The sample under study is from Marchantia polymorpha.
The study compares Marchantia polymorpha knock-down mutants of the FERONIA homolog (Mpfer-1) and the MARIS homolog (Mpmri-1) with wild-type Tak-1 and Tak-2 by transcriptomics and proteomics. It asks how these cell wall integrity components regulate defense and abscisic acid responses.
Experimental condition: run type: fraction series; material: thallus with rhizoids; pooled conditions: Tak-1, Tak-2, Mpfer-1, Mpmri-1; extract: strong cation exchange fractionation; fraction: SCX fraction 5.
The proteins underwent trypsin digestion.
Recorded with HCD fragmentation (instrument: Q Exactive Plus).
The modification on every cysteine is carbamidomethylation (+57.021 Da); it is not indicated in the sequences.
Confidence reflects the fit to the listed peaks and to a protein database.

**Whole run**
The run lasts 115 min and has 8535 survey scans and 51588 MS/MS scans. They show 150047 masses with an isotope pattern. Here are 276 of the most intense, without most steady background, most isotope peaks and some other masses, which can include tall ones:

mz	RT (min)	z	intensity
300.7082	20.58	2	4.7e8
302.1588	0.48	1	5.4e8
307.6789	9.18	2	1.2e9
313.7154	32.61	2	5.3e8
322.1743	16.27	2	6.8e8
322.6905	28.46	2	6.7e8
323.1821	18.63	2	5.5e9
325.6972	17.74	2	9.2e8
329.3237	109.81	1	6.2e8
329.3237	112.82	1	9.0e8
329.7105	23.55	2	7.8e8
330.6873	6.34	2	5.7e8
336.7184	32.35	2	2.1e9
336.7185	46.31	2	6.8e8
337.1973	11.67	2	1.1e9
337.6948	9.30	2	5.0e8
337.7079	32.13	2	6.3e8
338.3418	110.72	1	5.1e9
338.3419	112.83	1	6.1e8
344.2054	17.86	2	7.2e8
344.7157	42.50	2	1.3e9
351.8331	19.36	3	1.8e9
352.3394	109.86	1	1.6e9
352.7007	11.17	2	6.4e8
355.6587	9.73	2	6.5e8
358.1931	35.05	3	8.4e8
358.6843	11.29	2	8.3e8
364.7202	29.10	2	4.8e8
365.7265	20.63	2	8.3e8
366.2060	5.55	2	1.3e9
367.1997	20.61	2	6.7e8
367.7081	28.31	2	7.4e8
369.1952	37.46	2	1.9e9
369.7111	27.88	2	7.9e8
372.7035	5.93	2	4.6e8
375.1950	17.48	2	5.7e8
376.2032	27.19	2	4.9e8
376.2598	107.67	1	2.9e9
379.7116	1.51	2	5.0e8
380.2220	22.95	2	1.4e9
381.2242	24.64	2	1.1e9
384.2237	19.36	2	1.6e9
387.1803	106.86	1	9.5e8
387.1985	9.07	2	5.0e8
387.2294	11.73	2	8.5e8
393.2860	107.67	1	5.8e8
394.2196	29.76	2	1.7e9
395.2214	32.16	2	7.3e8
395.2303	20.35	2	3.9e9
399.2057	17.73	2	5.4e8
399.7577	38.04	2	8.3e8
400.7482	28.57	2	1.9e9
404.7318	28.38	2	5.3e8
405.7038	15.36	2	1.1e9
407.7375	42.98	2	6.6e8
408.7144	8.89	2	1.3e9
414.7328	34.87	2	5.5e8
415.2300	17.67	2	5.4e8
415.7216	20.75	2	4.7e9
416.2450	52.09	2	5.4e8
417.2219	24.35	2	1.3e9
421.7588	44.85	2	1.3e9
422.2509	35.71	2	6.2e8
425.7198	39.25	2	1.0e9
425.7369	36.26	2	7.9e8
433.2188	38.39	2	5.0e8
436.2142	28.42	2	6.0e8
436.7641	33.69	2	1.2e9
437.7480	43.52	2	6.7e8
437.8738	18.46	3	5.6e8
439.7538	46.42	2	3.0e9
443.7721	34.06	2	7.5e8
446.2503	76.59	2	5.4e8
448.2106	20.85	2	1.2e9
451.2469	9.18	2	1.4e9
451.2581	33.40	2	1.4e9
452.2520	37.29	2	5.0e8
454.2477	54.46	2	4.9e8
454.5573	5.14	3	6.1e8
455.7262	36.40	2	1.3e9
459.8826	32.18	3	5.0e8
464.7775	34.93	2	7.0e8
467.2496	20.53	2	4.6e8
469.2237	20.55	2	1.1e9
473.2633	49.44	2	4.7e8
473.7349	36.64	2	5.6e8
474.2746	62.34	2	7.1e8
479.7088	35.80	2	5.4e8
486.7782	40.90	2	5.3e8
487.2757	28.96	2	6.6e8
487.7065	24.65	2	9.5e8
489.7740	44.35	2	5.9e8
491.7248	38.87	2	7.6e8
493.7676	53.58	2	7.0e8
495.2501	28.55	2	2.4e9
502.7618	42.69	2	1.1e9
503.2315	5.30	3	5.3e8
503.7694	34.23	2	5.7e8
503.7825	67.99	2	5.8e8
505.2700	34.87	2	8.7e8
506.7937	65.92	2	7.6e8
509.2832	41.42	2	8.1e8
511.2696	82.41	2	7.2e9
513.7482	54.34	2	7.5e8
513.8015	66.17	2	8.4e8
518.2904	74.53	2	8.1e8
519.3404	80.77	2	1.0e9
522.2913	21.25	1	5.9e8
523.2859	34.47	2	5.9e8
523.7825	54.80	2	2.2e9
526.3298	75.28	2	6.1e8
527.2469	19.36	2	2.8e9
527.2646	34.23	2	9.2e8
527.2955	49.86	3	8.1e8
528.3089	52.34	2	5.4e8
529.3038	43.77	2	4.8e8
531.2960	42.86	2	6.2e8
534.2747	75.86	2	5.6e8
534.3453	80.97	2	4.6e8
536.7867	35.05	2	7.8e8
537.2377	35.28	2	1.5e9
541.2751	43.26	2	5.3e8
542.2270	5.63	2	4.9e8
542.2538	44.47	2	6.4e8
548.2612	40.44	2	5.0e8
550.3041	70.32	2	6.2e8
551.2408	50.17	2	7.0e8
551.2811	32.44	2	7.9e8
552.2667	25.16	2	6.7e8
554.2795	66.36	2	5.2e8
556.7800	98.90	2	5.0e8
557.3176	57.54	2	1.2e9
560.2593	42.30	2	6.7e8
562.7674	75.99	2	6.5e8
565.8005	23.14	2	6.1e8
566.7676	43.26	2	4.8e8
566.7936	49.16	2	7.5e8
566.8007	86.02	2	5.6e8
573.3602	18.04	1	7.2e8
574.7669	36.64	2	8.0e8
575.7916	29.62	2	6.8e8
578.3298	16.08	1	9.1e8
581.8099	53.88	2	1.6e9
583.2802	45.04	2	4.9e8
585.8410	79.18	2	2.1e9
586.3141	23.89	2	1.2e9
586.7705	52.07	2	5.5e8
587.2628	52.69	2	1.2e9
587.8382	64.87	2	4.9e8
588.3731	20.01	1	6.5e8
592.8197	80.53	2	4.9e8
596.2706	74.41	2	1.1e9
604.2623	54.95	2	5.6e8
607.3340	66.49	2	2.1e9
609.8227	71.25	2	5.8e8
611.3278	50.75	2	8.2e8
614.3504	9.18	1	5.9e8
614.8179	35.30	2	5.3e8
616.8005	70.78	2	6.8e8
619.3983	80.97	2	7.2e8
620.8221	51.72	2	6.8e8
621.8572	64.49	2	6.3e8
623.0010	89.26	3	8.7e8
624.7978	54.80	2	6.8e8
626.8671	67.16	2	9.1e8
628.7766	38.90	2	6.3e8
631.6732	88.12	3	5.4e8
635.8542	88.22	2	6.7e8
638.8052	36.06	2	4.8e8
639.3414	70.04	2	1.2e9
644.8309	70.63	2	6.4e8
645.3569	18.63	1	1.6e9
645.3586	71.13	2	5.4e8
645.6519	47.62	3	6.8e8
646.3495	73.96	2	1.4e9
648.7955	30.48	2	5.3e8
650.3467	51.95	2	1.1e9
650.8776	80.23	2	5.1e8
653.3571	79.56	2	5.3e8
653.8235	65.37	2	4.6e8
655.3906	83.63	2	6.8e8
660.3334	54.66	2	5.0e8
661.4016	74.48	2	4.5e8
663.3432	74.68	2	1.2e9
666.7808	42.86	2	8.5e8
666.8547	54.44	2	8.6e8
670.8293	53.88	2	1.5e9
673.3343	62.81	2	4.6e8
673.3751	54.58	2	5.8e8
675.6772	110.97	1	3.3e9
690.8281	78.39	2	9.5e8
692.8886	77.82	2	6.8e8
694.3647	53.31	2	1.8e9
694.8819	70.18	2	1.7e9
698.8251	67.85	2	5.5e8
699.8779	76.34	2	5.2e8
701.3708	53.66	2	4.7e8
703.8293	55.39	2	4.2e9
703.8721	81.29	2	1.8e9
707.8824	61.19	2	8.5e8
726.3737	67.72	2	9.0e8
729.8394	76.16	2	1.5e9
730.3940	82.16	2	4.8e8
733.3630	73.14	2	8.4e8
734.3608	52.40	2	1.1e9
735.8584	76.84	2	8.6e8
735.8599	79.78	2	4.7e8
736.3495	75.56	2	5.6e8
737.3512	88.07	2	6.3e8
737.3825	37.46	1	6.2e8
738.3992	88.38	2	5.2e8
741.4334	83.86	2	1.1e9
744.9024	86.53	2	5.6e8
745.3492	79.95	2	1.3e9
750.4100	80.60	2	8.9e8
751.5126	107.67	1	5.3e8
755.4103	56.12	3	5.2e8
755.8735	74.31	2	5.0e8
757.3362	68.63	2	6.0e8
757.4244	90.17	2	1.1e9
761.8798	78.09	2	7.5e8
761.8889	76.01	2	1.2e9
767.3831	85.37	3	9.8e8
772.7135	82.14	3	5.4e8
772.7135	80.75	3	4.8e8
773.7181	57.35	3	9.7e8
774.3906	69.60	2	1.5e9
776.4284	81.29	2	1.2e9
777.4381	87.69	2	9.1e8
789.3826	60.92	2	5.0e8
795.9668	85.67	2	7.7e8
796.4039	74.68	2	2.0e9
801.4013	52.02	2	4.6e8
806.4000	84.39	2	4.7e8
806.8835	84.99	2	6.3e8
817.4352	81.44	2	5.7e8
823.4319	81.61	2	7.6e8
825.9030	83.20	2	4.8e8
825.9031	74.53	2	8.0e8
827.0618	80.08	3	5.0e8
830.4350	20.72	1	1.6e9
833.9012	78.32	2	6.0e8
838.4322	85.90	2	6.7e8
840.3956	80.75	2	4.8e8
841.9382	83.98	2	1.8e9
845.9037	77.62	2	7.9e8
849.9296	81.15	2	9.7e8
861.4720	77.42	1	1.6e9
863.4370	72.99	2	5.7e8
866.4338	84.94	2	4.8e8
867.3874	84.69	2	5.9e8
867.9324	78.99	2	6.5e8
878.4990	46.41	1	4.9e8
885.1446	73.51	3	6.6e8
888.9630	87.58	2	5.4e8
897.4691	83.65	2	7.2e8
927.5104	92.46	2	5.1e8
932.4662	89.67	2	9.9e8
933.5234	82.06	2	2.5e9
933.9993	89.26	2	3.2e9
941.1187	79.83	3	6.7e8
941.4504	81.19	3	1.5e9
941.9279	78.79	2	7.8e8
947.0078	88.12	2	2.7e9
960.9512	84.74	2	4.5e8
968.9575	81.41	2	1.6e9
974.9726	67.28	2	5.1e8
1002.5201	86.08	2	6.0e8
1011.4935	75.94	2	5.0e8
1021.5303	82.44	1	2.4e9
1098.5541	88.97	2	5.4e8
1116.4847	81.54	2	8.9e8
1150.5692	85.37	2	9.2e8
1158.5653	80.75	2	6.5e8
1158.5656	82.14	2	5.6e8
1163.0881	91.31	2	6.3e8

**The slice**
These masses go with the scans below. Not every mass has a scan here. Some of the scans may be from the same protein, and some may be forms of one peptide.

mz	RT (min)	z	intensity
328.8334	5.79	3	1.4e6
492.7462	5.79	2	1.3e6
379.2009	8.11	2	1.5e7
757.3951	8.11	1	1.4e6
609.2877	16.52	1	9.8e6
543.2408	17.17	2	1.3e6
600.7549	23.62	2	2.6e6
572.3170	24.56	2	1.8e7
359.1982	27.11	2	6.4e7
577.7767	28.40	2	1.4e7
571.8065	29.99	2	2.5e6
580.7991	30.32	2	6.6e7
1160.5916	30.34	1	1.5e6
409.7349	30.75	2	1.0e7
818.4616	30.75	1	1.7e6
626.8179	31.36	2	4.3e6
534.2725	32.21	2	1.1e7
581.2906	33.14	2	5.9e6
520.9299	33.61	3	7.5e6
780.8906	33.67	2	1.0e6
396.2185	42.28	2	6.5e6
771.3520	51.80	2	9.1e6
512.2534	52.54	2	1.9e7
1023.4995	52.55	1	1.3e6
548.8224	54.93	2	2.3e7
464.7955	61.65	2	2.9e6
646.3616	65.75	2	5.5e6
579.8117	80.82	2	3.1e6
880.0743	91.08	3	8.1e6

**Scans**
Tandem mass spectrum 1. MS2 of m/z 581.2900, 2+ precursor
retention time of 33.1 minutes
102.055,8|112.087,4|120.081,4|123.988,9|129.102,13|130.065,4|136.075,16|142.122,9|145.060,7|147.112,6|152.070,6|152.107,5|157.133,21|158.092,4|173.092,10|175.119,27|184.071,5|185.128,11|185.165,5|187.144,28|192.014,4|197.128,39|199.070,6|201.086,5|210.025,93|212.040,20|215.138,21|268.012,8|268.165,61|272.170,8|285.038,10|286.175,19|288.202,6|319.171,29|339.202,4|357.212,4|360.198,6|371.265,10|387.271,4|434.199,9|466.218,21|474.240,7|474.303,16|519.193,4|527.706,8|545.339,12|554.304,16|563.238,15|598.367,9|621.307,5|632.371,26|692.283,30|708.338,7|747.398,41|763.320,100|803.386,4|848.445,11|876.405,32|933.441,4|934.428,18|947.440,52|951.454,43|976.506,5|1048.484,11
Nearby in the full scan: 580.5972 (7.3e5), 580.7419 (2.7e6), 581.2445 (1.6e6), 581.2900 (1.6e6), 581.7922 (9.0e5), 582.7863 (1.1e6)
Fragment matches:
175.119 y1 +R
319.171 y3 +GS
434.199 y4 +N(deam)
563.238 y5 +E
692.283 y6 +E
763.320 y7 +A
876.405 y8 +I
947.440 y9 +A
1048.484 y10 +T
215.138 b2 +LT
286.175 b3 +A
158.092 y1-NH3
197.128 b2-H2O
268.165 b3-H2O
187.144 a2
145.060 internal-GS
157.133 internal-AI-CO
173.092 internal-TA
185.128 internal-AI
201.086 internal-AE
357.212 internal-TAIA
102.055 imm(E)
112.087 imm(R-NH3)
What it could be: {"LTAIAEEN(deam)GSR": 0.99}
Source protein: 2Fe-2S ferredoxin-type domain-containing protein (AXG93_2189s1160, A0A176WT78)

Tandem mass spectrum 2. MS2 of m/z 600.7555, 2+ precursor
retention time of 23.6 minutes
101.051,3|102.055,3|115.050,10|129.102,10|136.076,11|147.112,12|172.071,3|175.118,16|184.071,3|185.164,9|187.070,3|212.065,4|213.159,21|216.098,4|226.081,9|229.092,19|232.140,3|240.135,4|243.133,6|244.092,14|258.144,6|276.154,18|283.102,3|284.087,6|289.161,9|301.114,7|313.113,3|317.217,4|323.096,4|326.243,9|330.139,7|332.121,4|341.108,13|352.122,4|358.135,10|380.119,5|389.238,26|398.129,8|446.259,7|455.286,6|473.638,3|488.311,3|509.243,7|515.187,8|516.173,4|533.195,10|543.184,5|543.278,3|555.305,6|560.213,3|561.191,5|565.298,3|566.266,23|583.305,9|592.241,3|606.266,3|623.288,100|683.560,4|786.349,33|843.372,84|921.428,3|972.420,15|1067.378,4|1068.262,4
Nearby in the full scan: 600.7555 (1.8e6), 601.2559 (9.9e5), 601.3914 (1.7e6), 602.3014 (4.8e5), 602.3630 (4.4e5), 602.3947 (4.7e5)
Fragment matches:
175.118 y1 +R
232.140 y2 +G
289.161 y3 +G
509.243 y5 +GY
566.266 y6 +G
623.288 y7 +G
786.349 y8 +Y
843.372 y9 +G
972.420 y10 +E
115.050 b2 +GG
229.092 b3 +N
358.135 b4 +E
606.266 y7-NH3
212.065 b3-NH3
341.108 b4-NH3
398.129 b5-NH3
560.213 b6-H2O
561.191 b6-NH3
330.139 a4
592.241 parent-NH3++
172.071 internal-GN
187.070 internal-EG
216.098 internal-NE-CO
226.081 internal-NE-H2O
244.092 internal-NE
283.102 internal-GNE-H2O
301.114 internal-GNE
102.055 imm(E)
136.076 imm(Y)
What it could be: {"GGNEGYGGGYGGR": 0.99}
Source protein: CRM domain-containing protein (Mp_3g06280, A0AAF6AXZ3)

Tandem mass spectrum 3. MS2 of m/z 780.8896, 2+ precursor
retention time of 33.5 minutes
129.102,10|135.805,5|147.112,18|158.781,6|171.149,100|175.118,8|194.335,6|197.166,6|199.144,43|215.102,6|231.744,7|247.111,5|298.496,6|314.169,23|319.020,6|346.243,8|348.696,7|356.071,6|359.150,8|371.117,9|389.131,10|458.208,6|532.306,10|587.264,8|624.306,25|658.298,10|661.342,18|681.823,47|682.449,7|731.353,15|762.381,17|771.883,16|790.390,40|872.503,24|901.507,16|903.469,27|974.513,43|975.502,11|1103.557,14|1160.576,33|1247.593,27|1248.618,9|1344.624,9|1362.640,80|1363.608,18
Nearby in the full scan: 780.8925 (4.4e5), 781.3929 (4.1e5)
Fragment matches:
147.112 y1 +K
346.243 y3 +AK
532.306 y5 +GE
661.342 y6 +E
790.390 y7 +E
903.469 y8 +I
974.513 y9 +A
1103.557 y10 +E
1160.576 y11 +G
1247.593 y12 +S
624.306 y12++
1362.640 y13 +D
681.823 y13++
731.353 y14++ +V
199.144 b2 +VV
314.169 b3 +D
587.264 b6 +SGE
658.298 b7 +A
129.102 y1-H2O
1344.624 y13-H2O
171.149 a2
771.883 parent-H2O++
215.102 internal-VD
389.131 internal-DSGE
What it could be: {"VVDSGEAIEEGEAKK": 0.99}
Source protein: SAP domain-containing protein (AXG93_412s1140, A0A176VQI2)

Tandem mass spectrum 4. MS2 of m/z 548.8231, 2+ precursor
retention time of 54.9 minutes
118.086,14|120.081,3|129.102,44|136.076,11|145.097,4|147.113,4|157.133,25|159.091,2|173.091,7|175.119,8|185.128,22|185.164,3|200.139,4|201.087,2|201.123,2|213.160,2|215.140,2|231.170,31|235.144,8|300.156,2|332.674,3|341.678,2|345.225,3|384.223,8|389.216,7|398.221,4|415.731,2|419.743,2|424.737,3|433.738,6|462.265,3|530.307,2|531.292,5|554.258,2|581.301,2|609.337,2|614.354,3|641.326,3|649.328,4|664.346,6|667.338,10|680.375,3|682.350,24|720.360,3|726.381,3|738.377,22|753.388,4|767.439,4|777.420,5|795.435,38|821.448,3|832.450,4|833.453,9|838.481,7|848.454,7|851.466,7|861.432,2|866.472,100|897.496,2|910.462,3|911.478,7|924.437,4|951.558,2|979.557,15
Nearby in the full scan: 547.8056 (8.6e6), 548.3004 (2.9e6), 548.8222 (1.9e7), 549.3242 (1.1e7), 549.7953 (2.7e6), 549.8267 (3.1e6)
Fragment matches:
118.086 y1 +V
231.170 y2 +L
581.301 b7
682.350 b8 +T
341.678 b8++
795.435 b9 +I
398.221 b9++
866.472 b10 +A
433.738 b10++
979.557 b11 +L
213.160 y2-H2O
664.346 b8-H2O
332.674 b8-H2O++
777.420 b9-H2O
389.216 b9-H2O++
848.454 b10-H2O
424.737 b10-H2O++
767.439 a9
838.481 a10
951.558 a11
157.133 internal-IA-CO
185.128 internal-IA
215.140 internal-TI
What it could be: {"KPPGGGSTIALV": 0.90}
Source protein: DUF4057 domain-containing protein (Mp_1g05870, A0AAF6ALY6)

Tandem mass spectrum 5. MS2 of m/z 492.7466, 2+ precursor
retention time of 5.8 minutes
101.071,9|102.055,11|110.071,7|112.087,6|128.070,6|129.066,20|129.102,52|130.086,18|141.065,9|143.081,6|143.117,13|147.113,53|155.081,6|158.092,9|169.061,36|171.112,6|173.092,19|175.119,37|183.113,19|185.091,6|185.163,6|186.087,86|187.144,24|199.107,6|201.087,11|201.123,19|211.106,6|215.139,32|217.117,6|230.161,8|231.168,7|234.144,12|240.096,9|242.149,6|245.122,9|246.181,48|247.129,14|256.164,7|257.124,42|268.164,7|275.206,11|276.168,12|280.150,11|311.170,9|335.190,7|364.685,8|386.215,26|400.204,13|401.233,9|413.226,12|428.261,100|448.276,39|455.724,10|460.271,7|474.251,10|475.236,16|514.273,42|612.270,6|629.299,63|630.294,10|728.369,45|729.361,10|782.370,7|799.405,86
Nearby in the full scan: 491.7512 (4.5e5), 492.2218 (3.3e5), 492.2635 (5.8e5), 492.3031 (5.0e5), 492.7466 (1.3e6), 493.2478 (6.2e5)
Fragment matches:
175.119 y1 +R
276.168 y2 +T
413.226 y3 +H
514.273 y4 +T
629.299 y5 +D
728.369 y6 +V
364.685 y6++
799.405 y7 +A
400.204 y7++
186.087 b2 +GQ
257.124 b3 +A
612.270 y5-NH3
782.370 y7-NH3
455.724 y8-NH3++
169.061 b2-NH3
240.096 b3-NH3
158.092 a2
143.117 internal-AV-CO
171.112 internal-AV
101.071 imm(Q)
110.071 imm(H)
112.087 imm(R-NH3)
What it could be: {"GQAVDTHTR": 0.99}
Source protein: 2Fe-2S ferredoxin-type domain-containing protein (AXG93_2189s1160, A0A176WT78)

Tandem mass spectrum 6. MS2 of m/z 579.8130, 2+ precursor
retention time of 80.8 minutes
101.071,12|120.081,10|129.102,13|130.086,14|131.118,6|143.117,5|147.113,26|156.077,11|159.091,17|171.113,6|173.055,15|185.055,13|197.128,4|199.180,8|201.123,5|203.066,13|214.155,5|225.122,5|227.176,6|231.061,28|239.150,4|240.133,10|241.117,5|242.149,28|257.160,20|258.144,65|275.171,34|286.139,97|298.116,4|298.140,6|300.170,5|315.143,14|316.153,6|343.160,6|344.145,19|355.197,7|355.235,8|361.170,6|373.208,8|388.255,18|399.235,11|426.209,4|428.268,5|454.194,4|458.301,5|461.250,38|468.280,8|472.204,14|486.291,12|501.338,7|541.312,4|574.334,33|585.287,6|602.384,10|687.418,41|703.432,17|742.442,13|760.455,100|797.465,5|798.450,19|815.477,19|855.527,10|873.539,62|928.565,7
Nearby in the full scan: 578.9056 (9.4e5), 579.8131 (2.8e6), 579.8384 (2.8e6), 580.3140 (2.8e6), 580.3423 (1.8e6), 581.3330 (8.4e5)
Fragment matches:
147.113 y1 +K
275.171 y2 +Q
461.250 y3 +W
574.334 y4 +L
687.418 y5 +I
815.477 y6 +Q
928.565 y7 +L
231.061 b2 +DD
344.145 b3 +L
472.204 b4 +Q
585.287 b5 +I
129.102 y1-H2O
130.086 y1-NH3
257.160 y2-H2O
258.144 y2-NH3
798.450 y6-NH3
454.194 b4-H2O
203.066 a2
316.153 a3
355.235 internal-LQI
541.312 internal-QILW
101.071 imm(Q)
159.091 imm(W)
What it could be: {"DDLQILWQK": 0.99}
Source protein: Purple acid phosphatase (Mp_1g29780, A0AAF6AVP8)
Looks chimeric with: DGLLGTTLLQK/2 at m/z 579.84, with b2 173.055, b3 286.139, y3 388.255, y4 501.338, y5 602.384, y6 703.432, y7 760.455, y8 873.539

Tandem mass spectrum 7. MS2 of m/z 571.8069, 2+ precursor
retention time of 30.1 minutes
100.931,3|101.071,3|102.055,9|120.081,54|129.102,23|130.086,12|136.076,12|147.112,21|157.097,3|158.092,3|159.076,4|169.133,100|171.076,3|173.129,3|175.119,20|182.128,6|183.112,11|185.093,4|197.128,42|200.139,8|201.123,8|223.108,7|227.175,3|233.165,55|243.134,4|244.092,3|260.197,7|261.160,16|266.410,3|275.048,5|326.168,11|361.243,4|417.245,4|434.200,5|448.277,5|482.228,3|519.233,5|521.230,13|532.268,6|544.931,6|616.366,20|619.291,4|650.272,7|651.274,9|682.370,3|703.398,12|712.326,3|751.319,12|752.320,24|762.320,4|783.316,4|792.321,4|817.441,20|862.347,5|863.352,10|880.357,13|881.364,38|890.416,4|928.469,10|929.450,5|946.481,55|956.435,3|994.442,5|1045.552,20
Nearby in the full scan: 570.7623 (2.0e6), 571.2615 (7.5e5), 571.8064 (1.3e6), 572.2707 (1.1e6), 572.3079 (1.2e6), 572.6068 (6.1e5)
Fragment matches:
147.112 y1 +K
260.197 y2 +L
361.243 y3 +T
448.277 y4 +S
616.366 y6 +PA
703.398 y7 +S
817.441 y8 +N
946.481 y9 +E
1045.552 y10 +V
197.128 b2 +PV
326.168 b3 +E
129.102 y1-H2O
130.086 y1-NH3
928.469 y9-H2O
929.450 y9-NH3
169.133 a2
157.097 internal-SP-CO
159.076 internal-AS
185.093 internal-SP
244.092 internal-EN
102.055 imm(E)
What it could be: {"PVENSPASTLK": 0.99}
Source protein: DUF4057 domain-containing protein (Mp_1g05870, A0AAF6ALY6)
Looks chimeric with: FLETESGSDR/2 at m/z 570.76, with y1 175.119, b2 261.160, y4 434.200, y5 521.230, y6 650.272, y7 751.319, y8 880.357

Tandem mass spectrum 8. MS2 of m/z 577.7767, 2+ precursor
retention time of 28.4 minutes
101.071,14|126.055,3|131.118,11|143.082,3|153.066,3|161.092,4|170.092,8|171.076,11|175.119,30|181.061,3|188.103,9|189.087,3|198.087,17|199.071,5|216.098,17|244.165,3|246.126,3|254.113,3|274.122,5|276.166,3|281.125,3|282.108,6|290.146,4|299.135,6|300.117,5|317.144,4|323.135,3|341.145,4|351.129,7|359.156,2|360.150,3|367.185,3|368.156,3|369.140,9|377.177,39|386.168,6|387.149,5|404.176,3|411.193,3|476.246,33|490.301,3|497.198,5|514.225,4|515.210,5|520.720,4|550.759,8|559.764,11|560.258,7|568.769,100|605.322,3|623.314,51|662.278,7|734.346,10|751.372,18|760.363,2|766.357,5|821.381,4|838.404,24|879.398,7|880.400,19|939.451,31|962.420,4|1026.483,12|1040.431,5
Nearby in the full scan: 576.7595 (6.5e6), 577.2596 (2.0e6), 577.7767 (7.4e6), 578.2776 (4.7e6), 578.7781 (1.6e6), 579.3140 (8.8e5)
Fragment matches:
175.119 y1 +R
290.146 y2 +D
377.177 y3 +S
476.246 y4 +V
623.314 y5 +F
751.372 y6 +Q
838.404 y7 +S
939.451 y8 +T
1026.483 y9 +S
216.098 b2 +QS
317.144 b3 +T
404.176 b4 +S
360.150 y3-NH3
734.346 y6-NH3
367.185 y6-H2O++
821.381 y7-NH3
411.193 y7-NH3++
198.087 b2-H2O
199.071 b2-NH3
299.135 b3-H2O
300.117 b3-NH3
386.168 b4-H2O
387.149 b4-NH3
514.225 b5-H2O
515.210 b5-NH3
662.278 b6-NH3
760.363 b7-H2O
962.420 b9-H2O
101.071 a1
188.103 a2
568.769 parent-H2O++
161.092 internal-ST-CO
171.076 internal-ST-H2O
189.087 internal-ST
What it could be: {"QSTSQFVSDR": 0.99}
Source protein: CRM domain-containing protein (Mp_3g06280, A0AAF6AXZ3)

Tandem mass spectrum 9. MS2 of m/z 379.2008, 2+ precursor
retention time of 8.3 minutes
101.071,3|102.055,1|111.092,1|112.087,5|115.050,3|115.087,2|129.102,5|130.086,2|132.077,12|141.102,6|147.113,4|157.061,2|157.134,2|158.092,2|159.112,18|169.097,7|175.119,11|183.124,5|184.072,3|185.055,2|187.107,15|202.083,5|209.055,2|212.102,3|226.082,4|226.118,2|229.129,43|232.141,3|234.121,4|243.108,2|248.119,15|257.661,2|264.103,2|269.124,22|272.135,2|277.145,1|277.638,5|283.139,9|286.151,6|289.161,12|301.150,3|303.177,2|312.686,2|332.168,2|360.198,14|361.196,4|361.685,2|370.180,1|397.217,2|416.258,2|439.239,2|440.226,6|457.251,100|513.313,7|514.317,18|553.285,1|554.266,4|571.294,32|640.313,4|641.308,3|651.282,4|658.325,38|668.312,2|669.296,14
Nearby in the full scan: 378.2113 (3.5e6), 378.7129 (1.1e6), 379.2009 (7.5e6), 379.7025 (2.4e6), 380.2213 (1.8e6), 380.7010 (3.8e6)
Fragment matches:
175.119 y1 +R
232.141 y2 +G
289.161 y3 +G
360.198 y4 +A
457.251 y5 +P
229.129 y5++
571.294 y6 +N
286.151 y6++
658.325 y7 +S
187.107 b2 +VS
301.150 b3 +N
158.092 y1-NH3
272.135 y3-NH3
440.226 y5-NH3
554.266 y6-NH3
277.638 y6-NH3++
640.313 y7-H2O
169.097 b2-H2O
283.139 b3-H2O
159.112 a2
115.050 internal-GG
184.072 internal-SN-H2O
202.083 internal-SN
212.102 internal-NP
226.118 internal-PAG
112.087 imm(R-NH3)
What it could be: {"VSNPAGGR": 0.99}
Source protein: DUF4057 domain-containing protein (Mp_1g05870, A0AAF6ALY6)

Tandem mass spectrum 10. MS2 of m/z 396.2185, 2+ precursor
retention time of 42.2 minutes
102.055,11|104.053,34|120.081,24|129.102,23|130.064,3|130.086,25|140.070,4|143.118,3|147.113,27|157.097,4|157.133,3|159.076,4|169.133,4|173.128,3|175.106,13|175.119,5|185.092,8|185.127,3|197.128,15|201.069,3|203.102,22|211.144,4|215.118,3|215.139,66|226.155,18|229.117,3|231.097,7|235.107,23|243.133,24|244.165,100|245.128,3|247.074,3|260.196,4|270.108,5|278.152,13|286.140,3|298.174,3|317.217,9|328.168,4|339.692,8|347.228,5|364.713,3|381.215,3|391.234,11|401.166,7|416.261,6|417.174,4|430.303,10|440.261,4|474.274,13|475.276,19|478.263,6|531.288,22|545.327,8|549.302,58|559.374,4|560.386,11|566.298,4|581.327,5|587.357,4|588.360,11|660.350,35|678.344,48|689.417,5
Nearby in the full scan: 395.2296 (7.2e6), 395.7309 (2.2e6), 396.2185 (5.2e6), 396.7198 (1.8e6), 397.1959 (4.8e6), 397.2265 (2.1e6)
Fragment matches:
147.113 y1 +K
244.165 y2 +P
391.234 y3 +F
478.263 y4 +S
549.302 y5 +A
678.344 y6 +E
243.133 b2 +LE
129.102 y1-H2O
130.086 y1-NH3
226.155 y2-H2O
531.288 y5-H2O
215.139 a2
159.076 internal-AS
235.107 internal-SF
245.128 internal-FP
102.055 imm(E)
120.081 imm(F)
What it could be: {"LEASFPK": 0.99}
Source protein: SAP domain-containing protein (AXG93_412s1140, A0A176VQI2)

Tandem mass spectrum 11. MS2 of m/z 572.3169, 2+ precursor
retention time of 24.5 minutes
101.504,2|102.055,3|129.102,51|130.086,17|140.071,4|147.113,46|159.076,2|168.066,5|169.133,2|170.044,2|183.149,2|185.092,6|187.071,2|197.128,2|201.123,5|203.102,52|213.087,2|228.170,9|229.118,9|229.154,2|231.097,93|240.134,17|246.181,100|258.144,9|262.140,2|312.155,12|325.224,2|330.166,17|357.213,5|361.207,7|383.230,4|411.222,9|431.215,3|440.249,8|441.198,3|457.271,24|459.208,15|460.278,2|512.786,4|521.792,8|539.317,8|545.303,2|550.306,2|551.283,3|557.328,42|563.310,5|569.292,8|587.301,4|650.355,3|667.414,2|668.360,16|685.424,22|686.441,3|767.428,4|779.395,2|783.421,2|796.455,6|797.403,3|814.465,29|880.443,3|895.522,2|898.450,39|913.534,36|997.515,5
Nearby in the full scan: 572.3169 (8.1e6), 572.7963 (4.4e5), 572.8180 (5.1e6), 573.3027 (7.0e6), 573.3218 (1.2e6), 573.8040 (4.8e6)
Fragment matches:
147.113 y1 +K
246.181 y2 +V
361.207 y3 +D
460.278 y4 +V
557.328 y5 +P
685.424 y6 +K
814.465 y7 +E
913.534 y8 +V
457.271 y8++
521.792 y9++ +E
231.097 b2 +TE
330.166 b3 +V
459.208 b4 +E
587.301 b5 +K
783.421 b7 +PV
898.450 b8 +D
997.515 b9 +V
129.102 y1-H2O
130.086 y1-NH3
228.170 y2-H2O
229.154 y2-NH3
539.317 y5-H2O
667.414 y6-H2O
796.455 y7-H2O
895.522 y8-H2O
512.786 y9-H2O++
213.087 b2-H2O
312.155 b3-H2O
441.198 b4-H2O
569.292 b5-H2O
880.443 b8-H2O
203.102 a2
431.215 a4
563.310 parent-H2O++
169.133 internal-PV-CO
197.128 internal-PV
201.123 internal-EV-CO
229.118 internal-EV
240.134 internal-EK-H2O
258.144 internal-EK
325.224 internal-KPV
357.213 internal-VEK
411.222 internal-PVDV
440.249 internal-KPVD
102.055 imm(E)
What it could be: {"TEVEKPVDVK": 0.99}
Source protein: SAP domain-containing protein (AXG93_412s1140, A0A176VQI2)

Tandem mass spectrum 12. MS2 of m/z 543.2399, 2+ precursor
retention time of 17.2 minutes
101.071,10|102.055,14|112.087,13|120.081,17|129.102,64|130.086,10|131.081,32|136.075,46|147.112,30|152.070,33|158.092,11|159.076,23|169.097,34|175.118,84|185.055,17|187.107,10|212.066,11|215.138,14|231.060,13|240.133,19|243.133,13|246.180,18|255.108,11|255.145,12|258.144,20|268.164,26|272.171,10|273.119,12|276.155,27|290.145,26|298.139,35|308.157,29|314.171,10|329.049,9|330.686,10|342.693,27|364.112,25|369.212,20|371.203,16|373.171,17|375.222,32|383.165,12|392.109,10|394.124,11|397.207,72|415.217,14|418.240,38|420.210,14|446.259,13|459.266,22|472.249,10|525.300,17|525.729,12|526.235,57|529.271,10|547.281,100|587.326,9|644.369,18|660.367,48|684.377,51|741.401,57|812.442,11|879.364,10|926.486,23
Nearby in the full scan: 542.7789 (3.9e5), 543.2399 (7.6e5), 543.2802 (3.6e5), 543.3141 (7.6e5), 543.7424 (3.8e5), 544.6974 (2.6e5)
Fragment matches: none made
What it could be: no reliable match

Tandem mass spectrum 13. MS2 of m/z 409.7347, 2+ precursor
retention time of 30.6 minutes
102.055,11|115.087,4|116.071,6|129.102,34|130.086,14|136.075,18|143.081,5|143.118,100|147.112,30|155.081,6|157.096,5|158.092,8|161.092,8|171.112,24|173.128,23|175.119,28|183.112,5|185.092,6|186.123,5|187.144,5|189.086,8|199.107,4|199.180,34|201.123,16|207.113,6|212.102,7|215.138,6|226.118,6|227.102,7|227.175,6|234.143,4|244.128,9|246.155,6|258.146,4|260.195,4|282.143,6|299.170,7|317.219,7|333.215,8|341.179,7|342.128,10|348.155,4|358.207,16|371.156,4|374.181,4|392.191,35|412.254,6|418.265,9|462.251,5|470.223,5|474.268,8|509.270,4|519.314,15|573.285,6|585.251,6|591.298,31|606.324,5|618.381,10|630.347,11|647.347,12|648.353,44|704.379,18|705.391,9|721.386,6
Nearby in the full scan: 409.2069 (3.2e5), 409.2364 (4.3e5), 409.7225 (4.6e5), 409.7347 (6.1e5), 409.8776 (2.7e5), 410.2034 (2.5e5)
Fragment matches:
147.112 y1 +K
260.195 y2 +L
317.219 y3 +G
418.265 y4 +T
519.314 y5 +T
648.353 y6 +E
171.112 b2 +GL
129.102 y1-H2O
130.086 y1-NH3
201.123 y4-NH3++
630.347 y6-H2O
282.143 b3-H2O
143.118 a2
102.055 imm(E)
What it could be: {"GLETTGLK": 0.95}
Source protein: SAP domain-containing protein (AXG93_412s1140, A0A176VQI2)

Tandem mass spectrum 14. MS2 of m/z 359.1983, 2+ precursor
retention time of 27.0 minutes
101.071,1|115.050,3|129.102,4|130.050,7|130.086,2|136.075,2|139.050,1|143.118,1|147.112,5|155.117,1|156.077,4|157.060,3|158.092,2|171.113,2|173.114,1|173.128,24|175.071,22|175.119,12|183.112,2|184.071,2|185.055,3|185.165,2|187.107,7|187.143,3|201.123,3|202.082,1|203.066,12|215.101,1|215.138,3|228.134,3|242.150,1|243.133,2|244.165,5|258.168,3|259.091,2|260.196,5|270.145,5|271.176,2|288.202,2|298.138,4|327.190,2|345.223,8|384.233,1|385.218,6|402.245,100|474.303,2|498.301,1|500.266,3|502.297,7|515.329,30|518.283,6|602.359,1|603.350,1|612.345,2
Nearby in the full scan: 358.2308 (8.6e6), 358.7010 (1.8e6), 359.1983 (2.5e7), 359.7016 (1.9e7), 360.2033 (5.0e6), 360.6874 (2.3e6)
Fragment matches:
175.119 y1 +R
288.202 y2 +I
345.223 y3 +G
402.245 y4 +G
515.329 y5 +I
258.168 y5++
602.359 y6 +S
203.066 b2 +DS
158.092 y1-NH3
271.176 y2-NH3
384.233 y4-H2O
385.218 y4-NH3
498.301 y5-NH3
185.055 b2-H2O
298.138 b3-H2O
175.071 a2
115.050 internal-GG
143.118 internal-IG-CO
171.113 internal-IG
173.128 internal-SI-CO
183.112 internal-SI-H2O
201.123 internal-SI
228.134 internal-IGG
What it could be: {"DSIGGIR": 0.75, "DSLGGLR": 0.20}
These differ only by I and L, which have the same mass.
Source protein: DUF4057 domain-containing protein (Mp_1g05870, A0AAF6ALY6)

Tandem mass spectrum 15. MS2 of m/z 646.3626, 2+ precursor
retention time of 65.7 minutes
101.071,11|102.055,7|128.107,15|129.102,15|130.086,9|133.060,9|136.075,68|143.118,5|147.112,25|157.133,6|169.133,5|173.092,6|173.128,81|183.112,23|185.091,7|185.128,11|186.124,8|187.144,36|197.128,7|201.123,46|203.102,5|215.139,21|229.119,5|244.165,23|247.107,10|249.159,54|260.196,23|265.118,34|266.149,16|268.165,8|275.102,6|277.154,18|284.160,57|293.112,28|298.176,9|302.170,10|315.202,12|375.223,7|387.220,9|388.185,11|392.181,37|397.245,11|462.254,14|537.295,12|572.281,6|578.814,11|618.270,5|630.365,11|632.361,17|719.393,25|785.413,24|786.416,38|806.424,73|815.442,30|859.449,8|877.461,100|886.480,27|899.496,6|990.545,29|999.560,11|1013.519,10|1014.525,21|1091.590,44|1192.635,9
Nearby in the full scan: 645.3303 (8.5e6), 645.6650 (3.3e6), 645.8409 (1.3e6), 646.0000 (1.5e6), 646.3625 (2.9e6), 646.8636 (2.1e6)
Fragment matches:
147.112 y1 +K
260.196 y2 +L
375.223 y3 +D
462.254 y4 +S
632.361 y6 +GL
719.393 y7 +S
806.424 y8 +S
877.461 y9 +A
990.545 y10 +L
1091.590 y11 +T
1192.635 y12 +T
201.123 b2 +VT
302.170 b3 +T
129.102 y1-H2O
130.086 y1-NH3
859.449 y9-H2O
537.295 y11-H2O++
183.112 b2-H2O
284.160 b3-H2O
397.245 b4-H2O
173.128 a2
157.133 internal-LA-CO
185.091 internal-TT-H2O
185.128 internal-LA
187.144 internal-TL-CO
197.128 internal-TL-H2O
203.102 internal-TT
215.139 internal-TL
229.119 internal-DL
387.220 internal-TTLA
What it could be: {"VTTLASSGLSDLK": 0.90}
Source protein: SAP domain-containing protein (AXG93_412s1140, A0A176VQI2)

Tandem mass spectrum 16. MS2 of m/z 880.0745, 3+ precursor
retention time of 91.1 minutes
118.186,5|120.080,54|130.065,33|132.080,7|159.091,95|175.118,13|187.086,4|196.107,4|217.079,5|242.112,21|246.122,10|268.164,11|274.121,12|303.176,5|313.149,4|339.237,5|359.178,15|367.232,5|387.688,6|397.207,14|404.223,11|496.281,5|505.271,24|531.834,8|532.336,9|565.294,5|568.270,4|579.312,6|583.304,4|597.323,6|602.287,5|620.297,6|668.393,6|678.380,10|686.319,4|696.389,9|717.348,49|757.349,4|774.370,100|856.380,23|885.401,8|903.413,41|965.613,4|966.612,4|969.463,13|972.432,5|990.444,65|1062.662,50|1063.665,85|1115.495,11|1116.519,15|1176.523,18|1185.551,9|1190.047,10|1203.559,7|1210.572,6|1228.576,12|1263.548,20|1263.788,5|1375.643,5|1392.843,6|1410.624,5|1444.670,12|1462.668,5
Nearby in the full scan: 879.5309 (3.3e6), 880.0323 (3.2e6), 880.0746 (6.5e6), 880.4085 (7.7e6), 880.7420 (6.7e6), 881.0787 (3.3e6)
Fragment matches:
175.118 y1 +R
303.176 y2 +Q
404.223 y3 +T
505.271 y4 +T
620.297 y5 +D
717.348 y6 +P
359.178 y6++
774.370 y7 +G
387.688 y7++
903.413 y8 +E
990.444 y9 +S
1176.523 y10 +W
1263.548 y11 +S
1410.624 y12 +F
1190.047 y22++
568.270 b7
1115.495 b12
1228.576 b13 +L
1375.643 b14 +F
1462.668 b15 +S
602.287 y5-H2O
757.349 y7-NH3
885.401 y8-H2O
972.432 y9-H2O
242.112 b3-H2O
1210.572 b13-H2O
1444.670 b15-H2O
217.079 internal-SE
397.207 internal-TTPP
120.080 imm(F)
159.091 imm(W)
What it could be: {"GTTPPGGPSTFDLFSWSEGPDTTQR": 0.99}
Source protein: DUF4057 domain-containing protein (Mp_1g05870, A0AAF6ALY6)
Looks chimeric with: VPAVESLPPLPTAVLVR/2 at m/z 879.53, with b3 268.164, b4 367.232, b6 583.304, b7 696.389, y9 965.613, y10 1062.662

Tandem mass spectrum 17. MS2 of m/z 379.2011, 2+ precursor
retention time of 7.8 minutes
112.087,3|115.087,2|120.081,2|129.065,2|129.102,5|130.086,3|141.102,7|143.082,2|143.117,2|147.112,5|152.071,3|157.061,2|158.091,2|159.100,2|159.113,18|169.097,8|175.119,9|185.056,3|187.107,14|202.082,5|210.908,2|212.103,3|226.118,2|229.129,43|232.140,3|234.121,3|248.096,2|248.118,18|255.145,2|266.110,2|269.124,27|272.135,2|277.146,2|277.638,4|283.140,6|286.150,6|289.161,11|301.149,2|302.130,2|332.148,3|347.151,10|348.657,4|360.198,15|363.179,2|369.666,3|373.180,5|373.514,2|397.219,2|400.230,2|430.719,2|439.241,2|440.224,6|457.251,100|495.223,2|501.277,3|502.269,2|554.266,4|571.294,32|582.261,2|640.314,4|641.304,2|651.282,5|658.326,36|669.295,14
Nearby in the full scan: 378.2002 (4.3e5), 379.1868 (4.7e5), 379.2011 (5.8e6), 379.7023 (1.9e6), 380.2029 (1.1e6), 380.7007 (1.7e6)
The same precursor as scan 9. Shared peaks include scan 9's y2, y3, y4, y5, y5++, y6, y6++ and y7.
Fragment matches:
175.119 y1 +R
232.140 y2 +G
289.161 y3 +G
360.198 y4 +A
457.251 y5 +P
229.129 y5++
571.294 y6 +N
286.150 y6++
658.326 y7 +S
187.107 b2 +VS
301.149 b3 +N
158.091 y1-NH3
272.135 y3-NH3
440.224 y5-NH3
554.266 y6-NH3
277.638 y6-NH3++
640.314 y7-H2O
641.304 y7-NH3
169.097 b2-H2O
283.140 b3-H2O
159.113 a2
129.065 internal-AG
202.082 internal-SN
212.103 internal-NP
226.118 internal-PAG
112.087 imm(R-NH3)
What it could be: {"VSNPAGGR": 0.99}
Source protein: DUF4057 domain-containing protein (Mp_1g05870, A0AAF6ALY6)

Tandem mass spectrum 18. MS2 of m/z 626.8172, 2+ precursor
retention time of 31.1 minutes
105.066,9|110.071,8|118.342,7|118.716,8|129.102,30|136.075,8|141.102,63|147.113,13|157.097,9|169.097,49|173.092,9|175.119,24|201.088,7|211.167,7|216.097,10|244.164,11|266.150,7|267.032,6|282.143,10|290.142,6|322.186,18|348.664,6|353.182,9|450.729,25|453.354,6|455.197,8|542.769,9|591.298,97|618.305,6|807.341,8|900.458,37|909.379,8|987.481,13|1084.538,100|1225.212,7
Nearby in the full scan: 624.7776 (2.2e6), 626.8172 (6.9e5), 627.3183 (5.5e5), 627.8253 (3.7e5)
Fragment matches:
175.119 y1 +R
900.458 y8
450.729 y8++
987.481 y9 +S
1084.538 y10 +P
542.769 y10++
591.298 y11++ +P
169.097 b2 +AP
266.150 b3 +P
353.182 b4 +S
141.102 a2
618.305 parent-NH3++
282.143 internal-PPS
What it could be: {"APPSPGENSLQR": 0.85}
Source protein: Purple acid phosphatase (Mp_1g29780, A0AAF6AVP8)

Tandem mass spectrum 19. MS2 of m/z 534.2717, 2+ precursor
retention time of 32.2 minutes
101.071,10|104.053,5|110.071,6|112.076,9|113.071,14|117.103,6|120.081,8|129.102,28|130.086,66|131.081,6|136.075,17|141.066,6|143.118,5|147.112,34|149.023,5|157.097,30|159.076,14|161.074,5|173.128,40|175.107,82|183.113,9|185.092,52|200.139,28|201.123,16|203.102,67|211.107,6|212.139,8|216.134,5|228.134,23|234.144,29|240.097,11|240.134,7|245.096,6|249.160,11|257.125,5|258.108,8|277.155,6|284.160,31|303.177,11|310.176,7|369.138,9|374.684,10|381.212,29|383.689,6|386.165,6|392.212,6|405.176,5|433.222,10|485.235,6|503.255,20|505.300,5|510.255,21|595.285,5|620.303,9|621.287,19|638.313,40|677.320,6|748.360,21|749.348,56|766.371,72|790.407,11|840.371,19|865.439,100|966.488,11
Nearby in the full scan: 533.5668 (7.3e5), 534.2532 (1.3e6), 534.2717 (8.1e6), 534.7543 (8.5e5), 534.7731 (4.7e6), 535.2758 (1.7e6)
Fragment matches:
147.112 y1 +K
234.144 y2 +S
381.212 y3 +F
510.255 y4 +E
638.313 y5 +Q
766.371 y6 +Q
383.689 y6++
865.439 y7 +V
433.222 y7++
966.488 y8 +T
203.102 b2 +TT
129.102 y1-H2O
130.086 y1-NH3
216.134 y2-H2O
620.303 y5-H2O
621.287 y5-NH3
748.360 y6-H2O
749.348 y6-NH3
374.684 y6-H2O++
185.092 b2-H2O
284.160 b3-H2O
175.107 a2
173.128 internal-TV-CO
183.113 internal-TV-H2O
200.139 internal-VQ-CO
201.123 internal-TV
228.134 internal-VQ
240.097 internal-QE-H2O
257.125 internal-QQ
258.108 internal-QE
386.165 internal-QQE
405.176 internal-QEF
485.235 internal-VQQE
101.071 imm(Q)
120.081 imm(F)
What it could be: {"TTVQQEFSK": 0.99}
Source protein: SAP domain-containing protein (AXG93_412s1140, A0A176VQI2)

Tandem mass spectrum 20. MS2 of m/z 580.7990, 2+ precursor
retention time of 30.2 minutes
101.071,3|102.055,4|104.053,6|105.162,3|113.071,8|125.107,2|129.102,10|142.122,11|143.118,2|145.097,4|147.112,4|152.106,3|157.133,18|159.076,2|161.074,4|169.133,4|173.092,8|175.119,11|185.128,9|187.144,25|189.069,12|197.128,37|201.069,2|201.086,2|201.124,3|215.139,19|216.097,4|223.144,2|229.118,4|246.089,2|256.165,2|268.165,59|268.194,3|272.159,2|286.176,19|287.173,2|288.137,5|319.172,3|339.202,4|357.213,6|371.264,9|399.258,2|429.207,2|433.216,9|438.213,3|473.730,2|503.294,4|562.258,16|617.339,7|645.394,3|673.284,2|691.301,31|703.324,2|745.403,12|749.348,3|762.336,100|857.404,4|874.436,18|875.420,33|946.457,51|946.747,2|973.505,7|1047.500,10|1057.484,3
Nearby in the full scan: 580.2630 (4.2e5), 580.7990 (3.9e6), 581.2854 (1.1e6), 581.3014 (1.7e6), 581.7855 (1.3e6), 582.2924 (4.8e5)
Relative to scan 1, the neutral mass is about 0.98 Da lighter. Recurring here: that scan's b2, b3, y1 and y3. Moved by the same mass: that scan's y4 to 433.216, y5 to 562.258, y6 to 691.301, y7 to 762.336, y8 to 875.420.
Fragment matches:
175.119 y1 +R
319.172 y3 +GS
433.216 y4 +N
562.258 y5 +E
691.301 y6 +E
762.336 y7 +A
875.420 y8 +I
438.213 y8++
946.457 y9 +A
473.730 y9++
1047.500 y10 +T
215.139 b2 +LT
286.176 b3 +A
399.258 b4 +I
673.284 y6-H2O
857.404 y8-H2O
429.207 y8-H2O++
197.128 b2-H2O
268.165 b3-H2O
187.144 a2
371.264 a4
145.097 internal-TA-CO
157.133 internal-AI-CO
173.092 internal-TA
185.128 internal-AI
201.086 internal-AE
256.165 internal-AIA
357.213 internal-TAIA
102.055 imm(E)
What it could be: {"LTAIAEENGSR": 0.99}
Source protein: 2Fe-2S ferredoxin-type domain-containing protein (AXG93_2189s1160, A0A176WT78)
Looks chimeric with: GMVEQNSQLR/2 at m/z 581.29, with b2 189.069, b3 288.137, y4 503.294, y5 617.339, y7 874.436, y8 973.505

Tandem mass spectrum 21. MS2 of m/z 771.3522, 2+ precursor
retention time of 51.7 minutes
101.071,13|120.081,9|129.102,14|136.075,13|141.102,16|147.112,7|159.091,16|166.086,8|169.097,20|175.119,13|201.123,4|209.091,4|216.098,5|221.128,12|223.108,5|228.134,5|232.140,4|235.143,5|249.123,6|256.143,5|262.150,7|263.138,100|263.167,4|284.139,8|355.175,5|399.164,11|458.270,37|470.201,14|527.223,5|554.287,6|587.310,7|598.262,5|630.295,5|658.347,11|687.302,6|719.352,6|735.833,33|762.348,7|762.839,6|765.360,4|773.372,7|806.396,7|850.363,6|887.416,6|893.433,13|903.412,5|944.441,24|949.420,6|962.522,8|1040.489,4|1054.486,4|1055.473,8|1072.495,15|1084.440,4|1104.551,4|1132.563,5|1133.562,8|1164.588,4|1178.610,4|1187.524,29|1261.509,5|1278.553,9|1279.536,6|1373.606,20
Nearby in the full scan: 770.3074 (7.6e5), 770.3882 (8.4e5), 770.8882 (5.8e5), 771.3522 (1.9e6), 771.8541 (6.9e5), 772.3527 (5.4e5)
Fragment matches:
175.119 y1 +R
262.150 y2 +S
458.270 y4 +PV
587.310 y5 +E
658.347 y6 +A
773.372 y7 +D
887.416 y8 +N
944.441 y9 +G
1072.495 y10 +Q
1187.524 y11 +D
1373.606 y12 +W
687.302 y12++
735.833 y13++ +P
169.097 b2 +AP
355.175 b3 +W
470.201 b4 +D
598.262 b5 +Q
1084.440 b10
1054.486 y10-H2O
1055.473 y10-NH3
141.102 a2
762.348 parent-H2O++
762.839 parent-NH3++
256.143 internal-PW-CO
284.139 internal-PW
399.164 internal-PWD
527.223 internal-PWDQ
101.071 imm(Q)
159.091 imm(W)
What it could be: {"APWDQGNDAEPVSR": 0.99}
Source protein: CRM domain-containing protein (Mp_3g06280, A0AAF6AXZ3)

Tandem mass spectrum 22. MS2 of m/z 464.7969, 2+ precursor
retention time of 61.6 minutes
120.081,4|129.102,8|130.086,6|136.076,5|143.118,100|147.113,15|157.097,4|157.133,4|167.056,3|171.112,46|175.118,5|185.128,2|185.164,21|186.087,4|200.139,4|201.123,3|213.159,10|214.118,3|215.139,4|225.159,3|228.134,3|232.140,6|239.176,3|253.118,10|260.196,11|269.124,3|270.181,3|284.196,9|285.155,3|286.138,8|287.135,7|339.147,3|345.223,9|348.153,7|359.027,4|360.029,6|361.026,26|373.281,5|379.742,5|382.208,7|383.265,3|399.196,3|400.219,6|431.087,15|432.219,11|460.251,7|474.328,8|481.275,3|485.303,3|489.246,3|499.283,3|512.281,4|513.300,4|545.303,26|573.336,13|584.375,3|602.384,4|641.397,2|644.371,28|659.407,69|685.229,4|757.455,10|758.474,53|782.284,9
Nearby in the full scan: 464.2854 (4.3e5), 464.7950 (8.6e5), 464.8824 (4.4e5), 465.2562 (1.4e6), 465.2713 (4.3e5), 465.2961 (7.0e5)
Fragment matches:
147.113 y1 +K
260.196 y2 +L
373.281 y3 +L
474.328 y4 +T
602.384 y5 +Q
659.407 y6 +G
758.474 y7 +V
379.742 y7++
171.112 b2 +GL
270.181 b3 +V
129.102 y1-H2O
130.086 y1-NH3
584.375 y5-H2O
641.397 y6-H2O
143.118 a2
157.097 internal-VG
185.164 internal-LV-CO
186.087 internal-GQ
213.159 internal-LV
215.139 internal-TL
269.124 internal-GQT-H2O
285.155 internal-VGQ
287.135 internal-GQT
400.219 internal-GQTL
What it could be: {"GLVGQTLLK": 0.99}
Source protein: 2Fe-2S ferredoxin-type domain-containing protein (AXG93_2189s1160, A0A176WT78)
Looks chimeric with: GDLAIDIGR/2 at m/z 465.26, with y1 175.118, y2 232.140, b3 286.138, y3 345.223, y4 460.251, y5 573.336, y6 644.371, y7 757.455

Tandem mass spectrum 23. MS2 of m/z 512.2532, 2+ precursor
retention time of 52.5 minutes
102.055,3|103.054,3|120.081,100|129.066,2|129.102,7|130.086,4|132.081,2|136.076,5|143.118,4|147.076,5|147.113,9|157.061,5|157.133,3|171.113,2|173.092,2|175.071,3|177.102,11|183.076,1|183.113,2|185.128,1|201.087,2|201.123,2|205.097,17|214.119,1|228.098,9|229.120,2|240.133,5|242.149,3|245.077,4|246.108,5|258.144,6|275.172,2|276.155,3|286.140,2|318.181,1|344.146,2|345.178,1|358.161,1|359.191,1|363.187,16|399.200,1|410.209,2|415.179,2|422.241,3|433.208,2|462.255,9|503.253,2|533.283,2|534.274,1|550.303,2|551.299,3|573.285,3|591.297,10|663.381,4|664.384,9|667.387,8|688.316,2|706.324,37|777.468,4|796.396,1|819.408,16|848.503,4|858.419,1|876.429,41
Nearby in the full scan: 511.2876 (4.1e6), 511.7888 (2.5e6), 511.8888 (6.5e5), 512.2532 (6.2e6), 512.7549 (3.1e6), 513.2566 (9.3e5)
Fragment matches:
147.113 y1 +K
276.155 y2 +E
363.187 y3 +S
462.255 y4 +V
591.297 y5 +E
706.324 y6 +D
819.408 y7 +I
410.209 y7++
876.429 y8 +G
205.097 b2 +FG
318.181 b3 +I
433.208 b4 +D
129.102 y1-H2O
130.086 y1-NH3
258.144 y2-H2O
345.178 y3-H2O
573.285 y5-H2O
688.316 y6-H2O
858.419 y8-H2O
177.102 a2
143.118 internal-GI-CO
171.113 internal-GI
201.123 internal-ID-CO
229.120 internal-ID
245.077 internal-DE
286.140 internal-GID
344.146 internal-DEV
358.161 internal-IDE
415.179 internal-GIDE
102.055 imm(E)
120.081 imm(F)
What it could be: {"FGIDEVSEK": 0.99}
Source protein: SAP domain-containing protein (AXG93_412s1140, A0A176VQI2)

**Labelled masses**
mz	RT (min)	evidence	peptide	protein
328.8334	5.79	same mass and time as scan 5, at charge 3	GQAVDTHTR	2Fe-2S ferredoxin-type domain-containing protein (A0A176WT78)
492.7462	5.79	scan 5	GQAVDTHTR	2Fe-2S ferredoxin-type domain-containing protein (A0A176WT78)
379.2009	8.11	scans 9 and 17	VSNPAGGR	DUF4057 domain-containing protein (A0AAF6ALY6)
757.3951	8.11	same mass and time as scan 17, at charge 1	VSNPAGGR	DUF4057 domain-containing protein (A0AAF6ALY6)
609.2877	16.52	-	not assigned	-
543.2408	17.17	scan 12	not assigned	-
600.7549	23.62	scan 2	GGNEGYGGGYGGR	CRM domain-containing protein (A0AAF6AXZ3)
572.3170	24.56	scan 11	TEVEKPVDVK	SAP domain-containing protein (A0A176VQI2)
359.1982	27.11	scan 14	DSIGGIR (I or L uncertain)	DUF4057 domain-containing protein (A0AAF6ALY6)
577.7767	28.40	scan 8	QSTSQFVSDR	CRM domain-containing protein (A0AAF6AXZ3)
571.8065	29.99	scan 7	PVENSPASTLK	DUF4057 domain-containing protein (A0AAF6ALY6)
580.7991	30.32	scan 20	LTAIAEENGSR	2Fe-2S ferredoxin-type domain-containing protein (A0A176WT78)
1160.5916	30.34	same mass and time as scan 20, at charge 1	LTAIAEENGSR	2Fe-2S ferredoxin-type domain-containing protein (A0A176WT78)
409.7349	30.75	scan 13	GLETTGLK	SAP domain-containing protein (A0A176VQI2)
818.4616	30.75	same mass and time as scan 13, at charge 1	GLETTGLK	SAP domain-containing protein (A0A176VQI2)
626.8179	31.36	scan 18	APPSPGENSLQR	Purple acid phosphatase (A0AAF6AVP8)
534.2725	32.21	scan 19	TTVQQEFSK	SAP domain-containing protein (A0A176VQI2)
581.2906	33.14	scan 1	LTAIAEEN(deam)GSR	2Fe-2S ferredoxin-type domain-containing protein (A0A176WT78)
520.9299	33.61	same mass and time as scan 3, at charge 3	VVDSGEAIEEGEAKK	SAP domain-containing protein (A0A176VQI2)
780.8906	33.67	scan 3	VVDSGEAIEEGEAKK	SAP domain-containing protein (A0A176VQI2)
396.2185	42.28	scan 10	LEASFPK	SAP domain-containing protein (A0A176VQI2)
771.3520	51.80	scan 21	APWDQGNDAEPVSR	CRM domain-containing protein (A0AAF6AXZ3)
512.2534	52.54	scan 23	FGIDEVSEK	SAP domain-containing protein (A0A176VQI2)
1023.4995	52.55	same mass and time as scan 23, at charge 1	FGIDEVSEK	SAP domain-containing protein (A0A176VQI2)
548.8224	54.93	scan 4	KPPGGGSTIALV	DUF4057 domain-containing protein (A0AAF6ALY6)
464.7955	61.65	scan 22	GLVGQTLLK	2Fe-2S ferredoxin-type domain-containing protein (A0A176WT78)
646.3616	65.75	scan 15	VTTLASSGLSDLK	SAP domain-containing protein (A0A176VQI2)
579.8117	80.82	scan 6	DDLQILWQK	Purple acid phosphatase (A0AAF6AVP8)
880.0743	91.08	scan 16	GTTPPGGPSTFDLFSWSEGPDTTQR	DUF4057 domain-containing protein (A0AAF6ALY6)

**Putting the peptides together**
- Scans 1, 5, 20 and 22: 3 peptides of 2Fe-2S ferredoxin-type domain-containing protein (AXG93_2189s1160, A0A176WT78). These scans cover residues 39-49, 54-62 and 117-125 of its 171 residues.
- Scans 2, 8 and 21: 3 peptides of CRM domain-containing protein (Mp_3g06280, A0AAF6AXZ3). These scans cover residues 187-199, 382-391 and 396-409 of its 1430 residues.
- Scans 3, 10, 11, 13, 15, 19 and 23: 7 peptides of SAP domain-containing protein (AXG93_412s1140, A0A176VQI2). These scans cover residues 2-14, 29-36, 43-64, 83-92, 221-229 and 249-257 of its 329 residues.
- Scans 4, 7, 9, 14, 16 and 17: 5 peptides of DUF4057 domain-containing protein (Mp_1g05870, A0AAF6ALY6). These scans cover residues 2-12, 14-38, 269-276 and 345-363 of its 363 residues.
- Scans 6 and 18: 2 peptides of Purple acid phosphatase (Mp_1g29780, A0AAF6AVP8). These scans cover residues 290-301 and 494-502 of its 627 residues.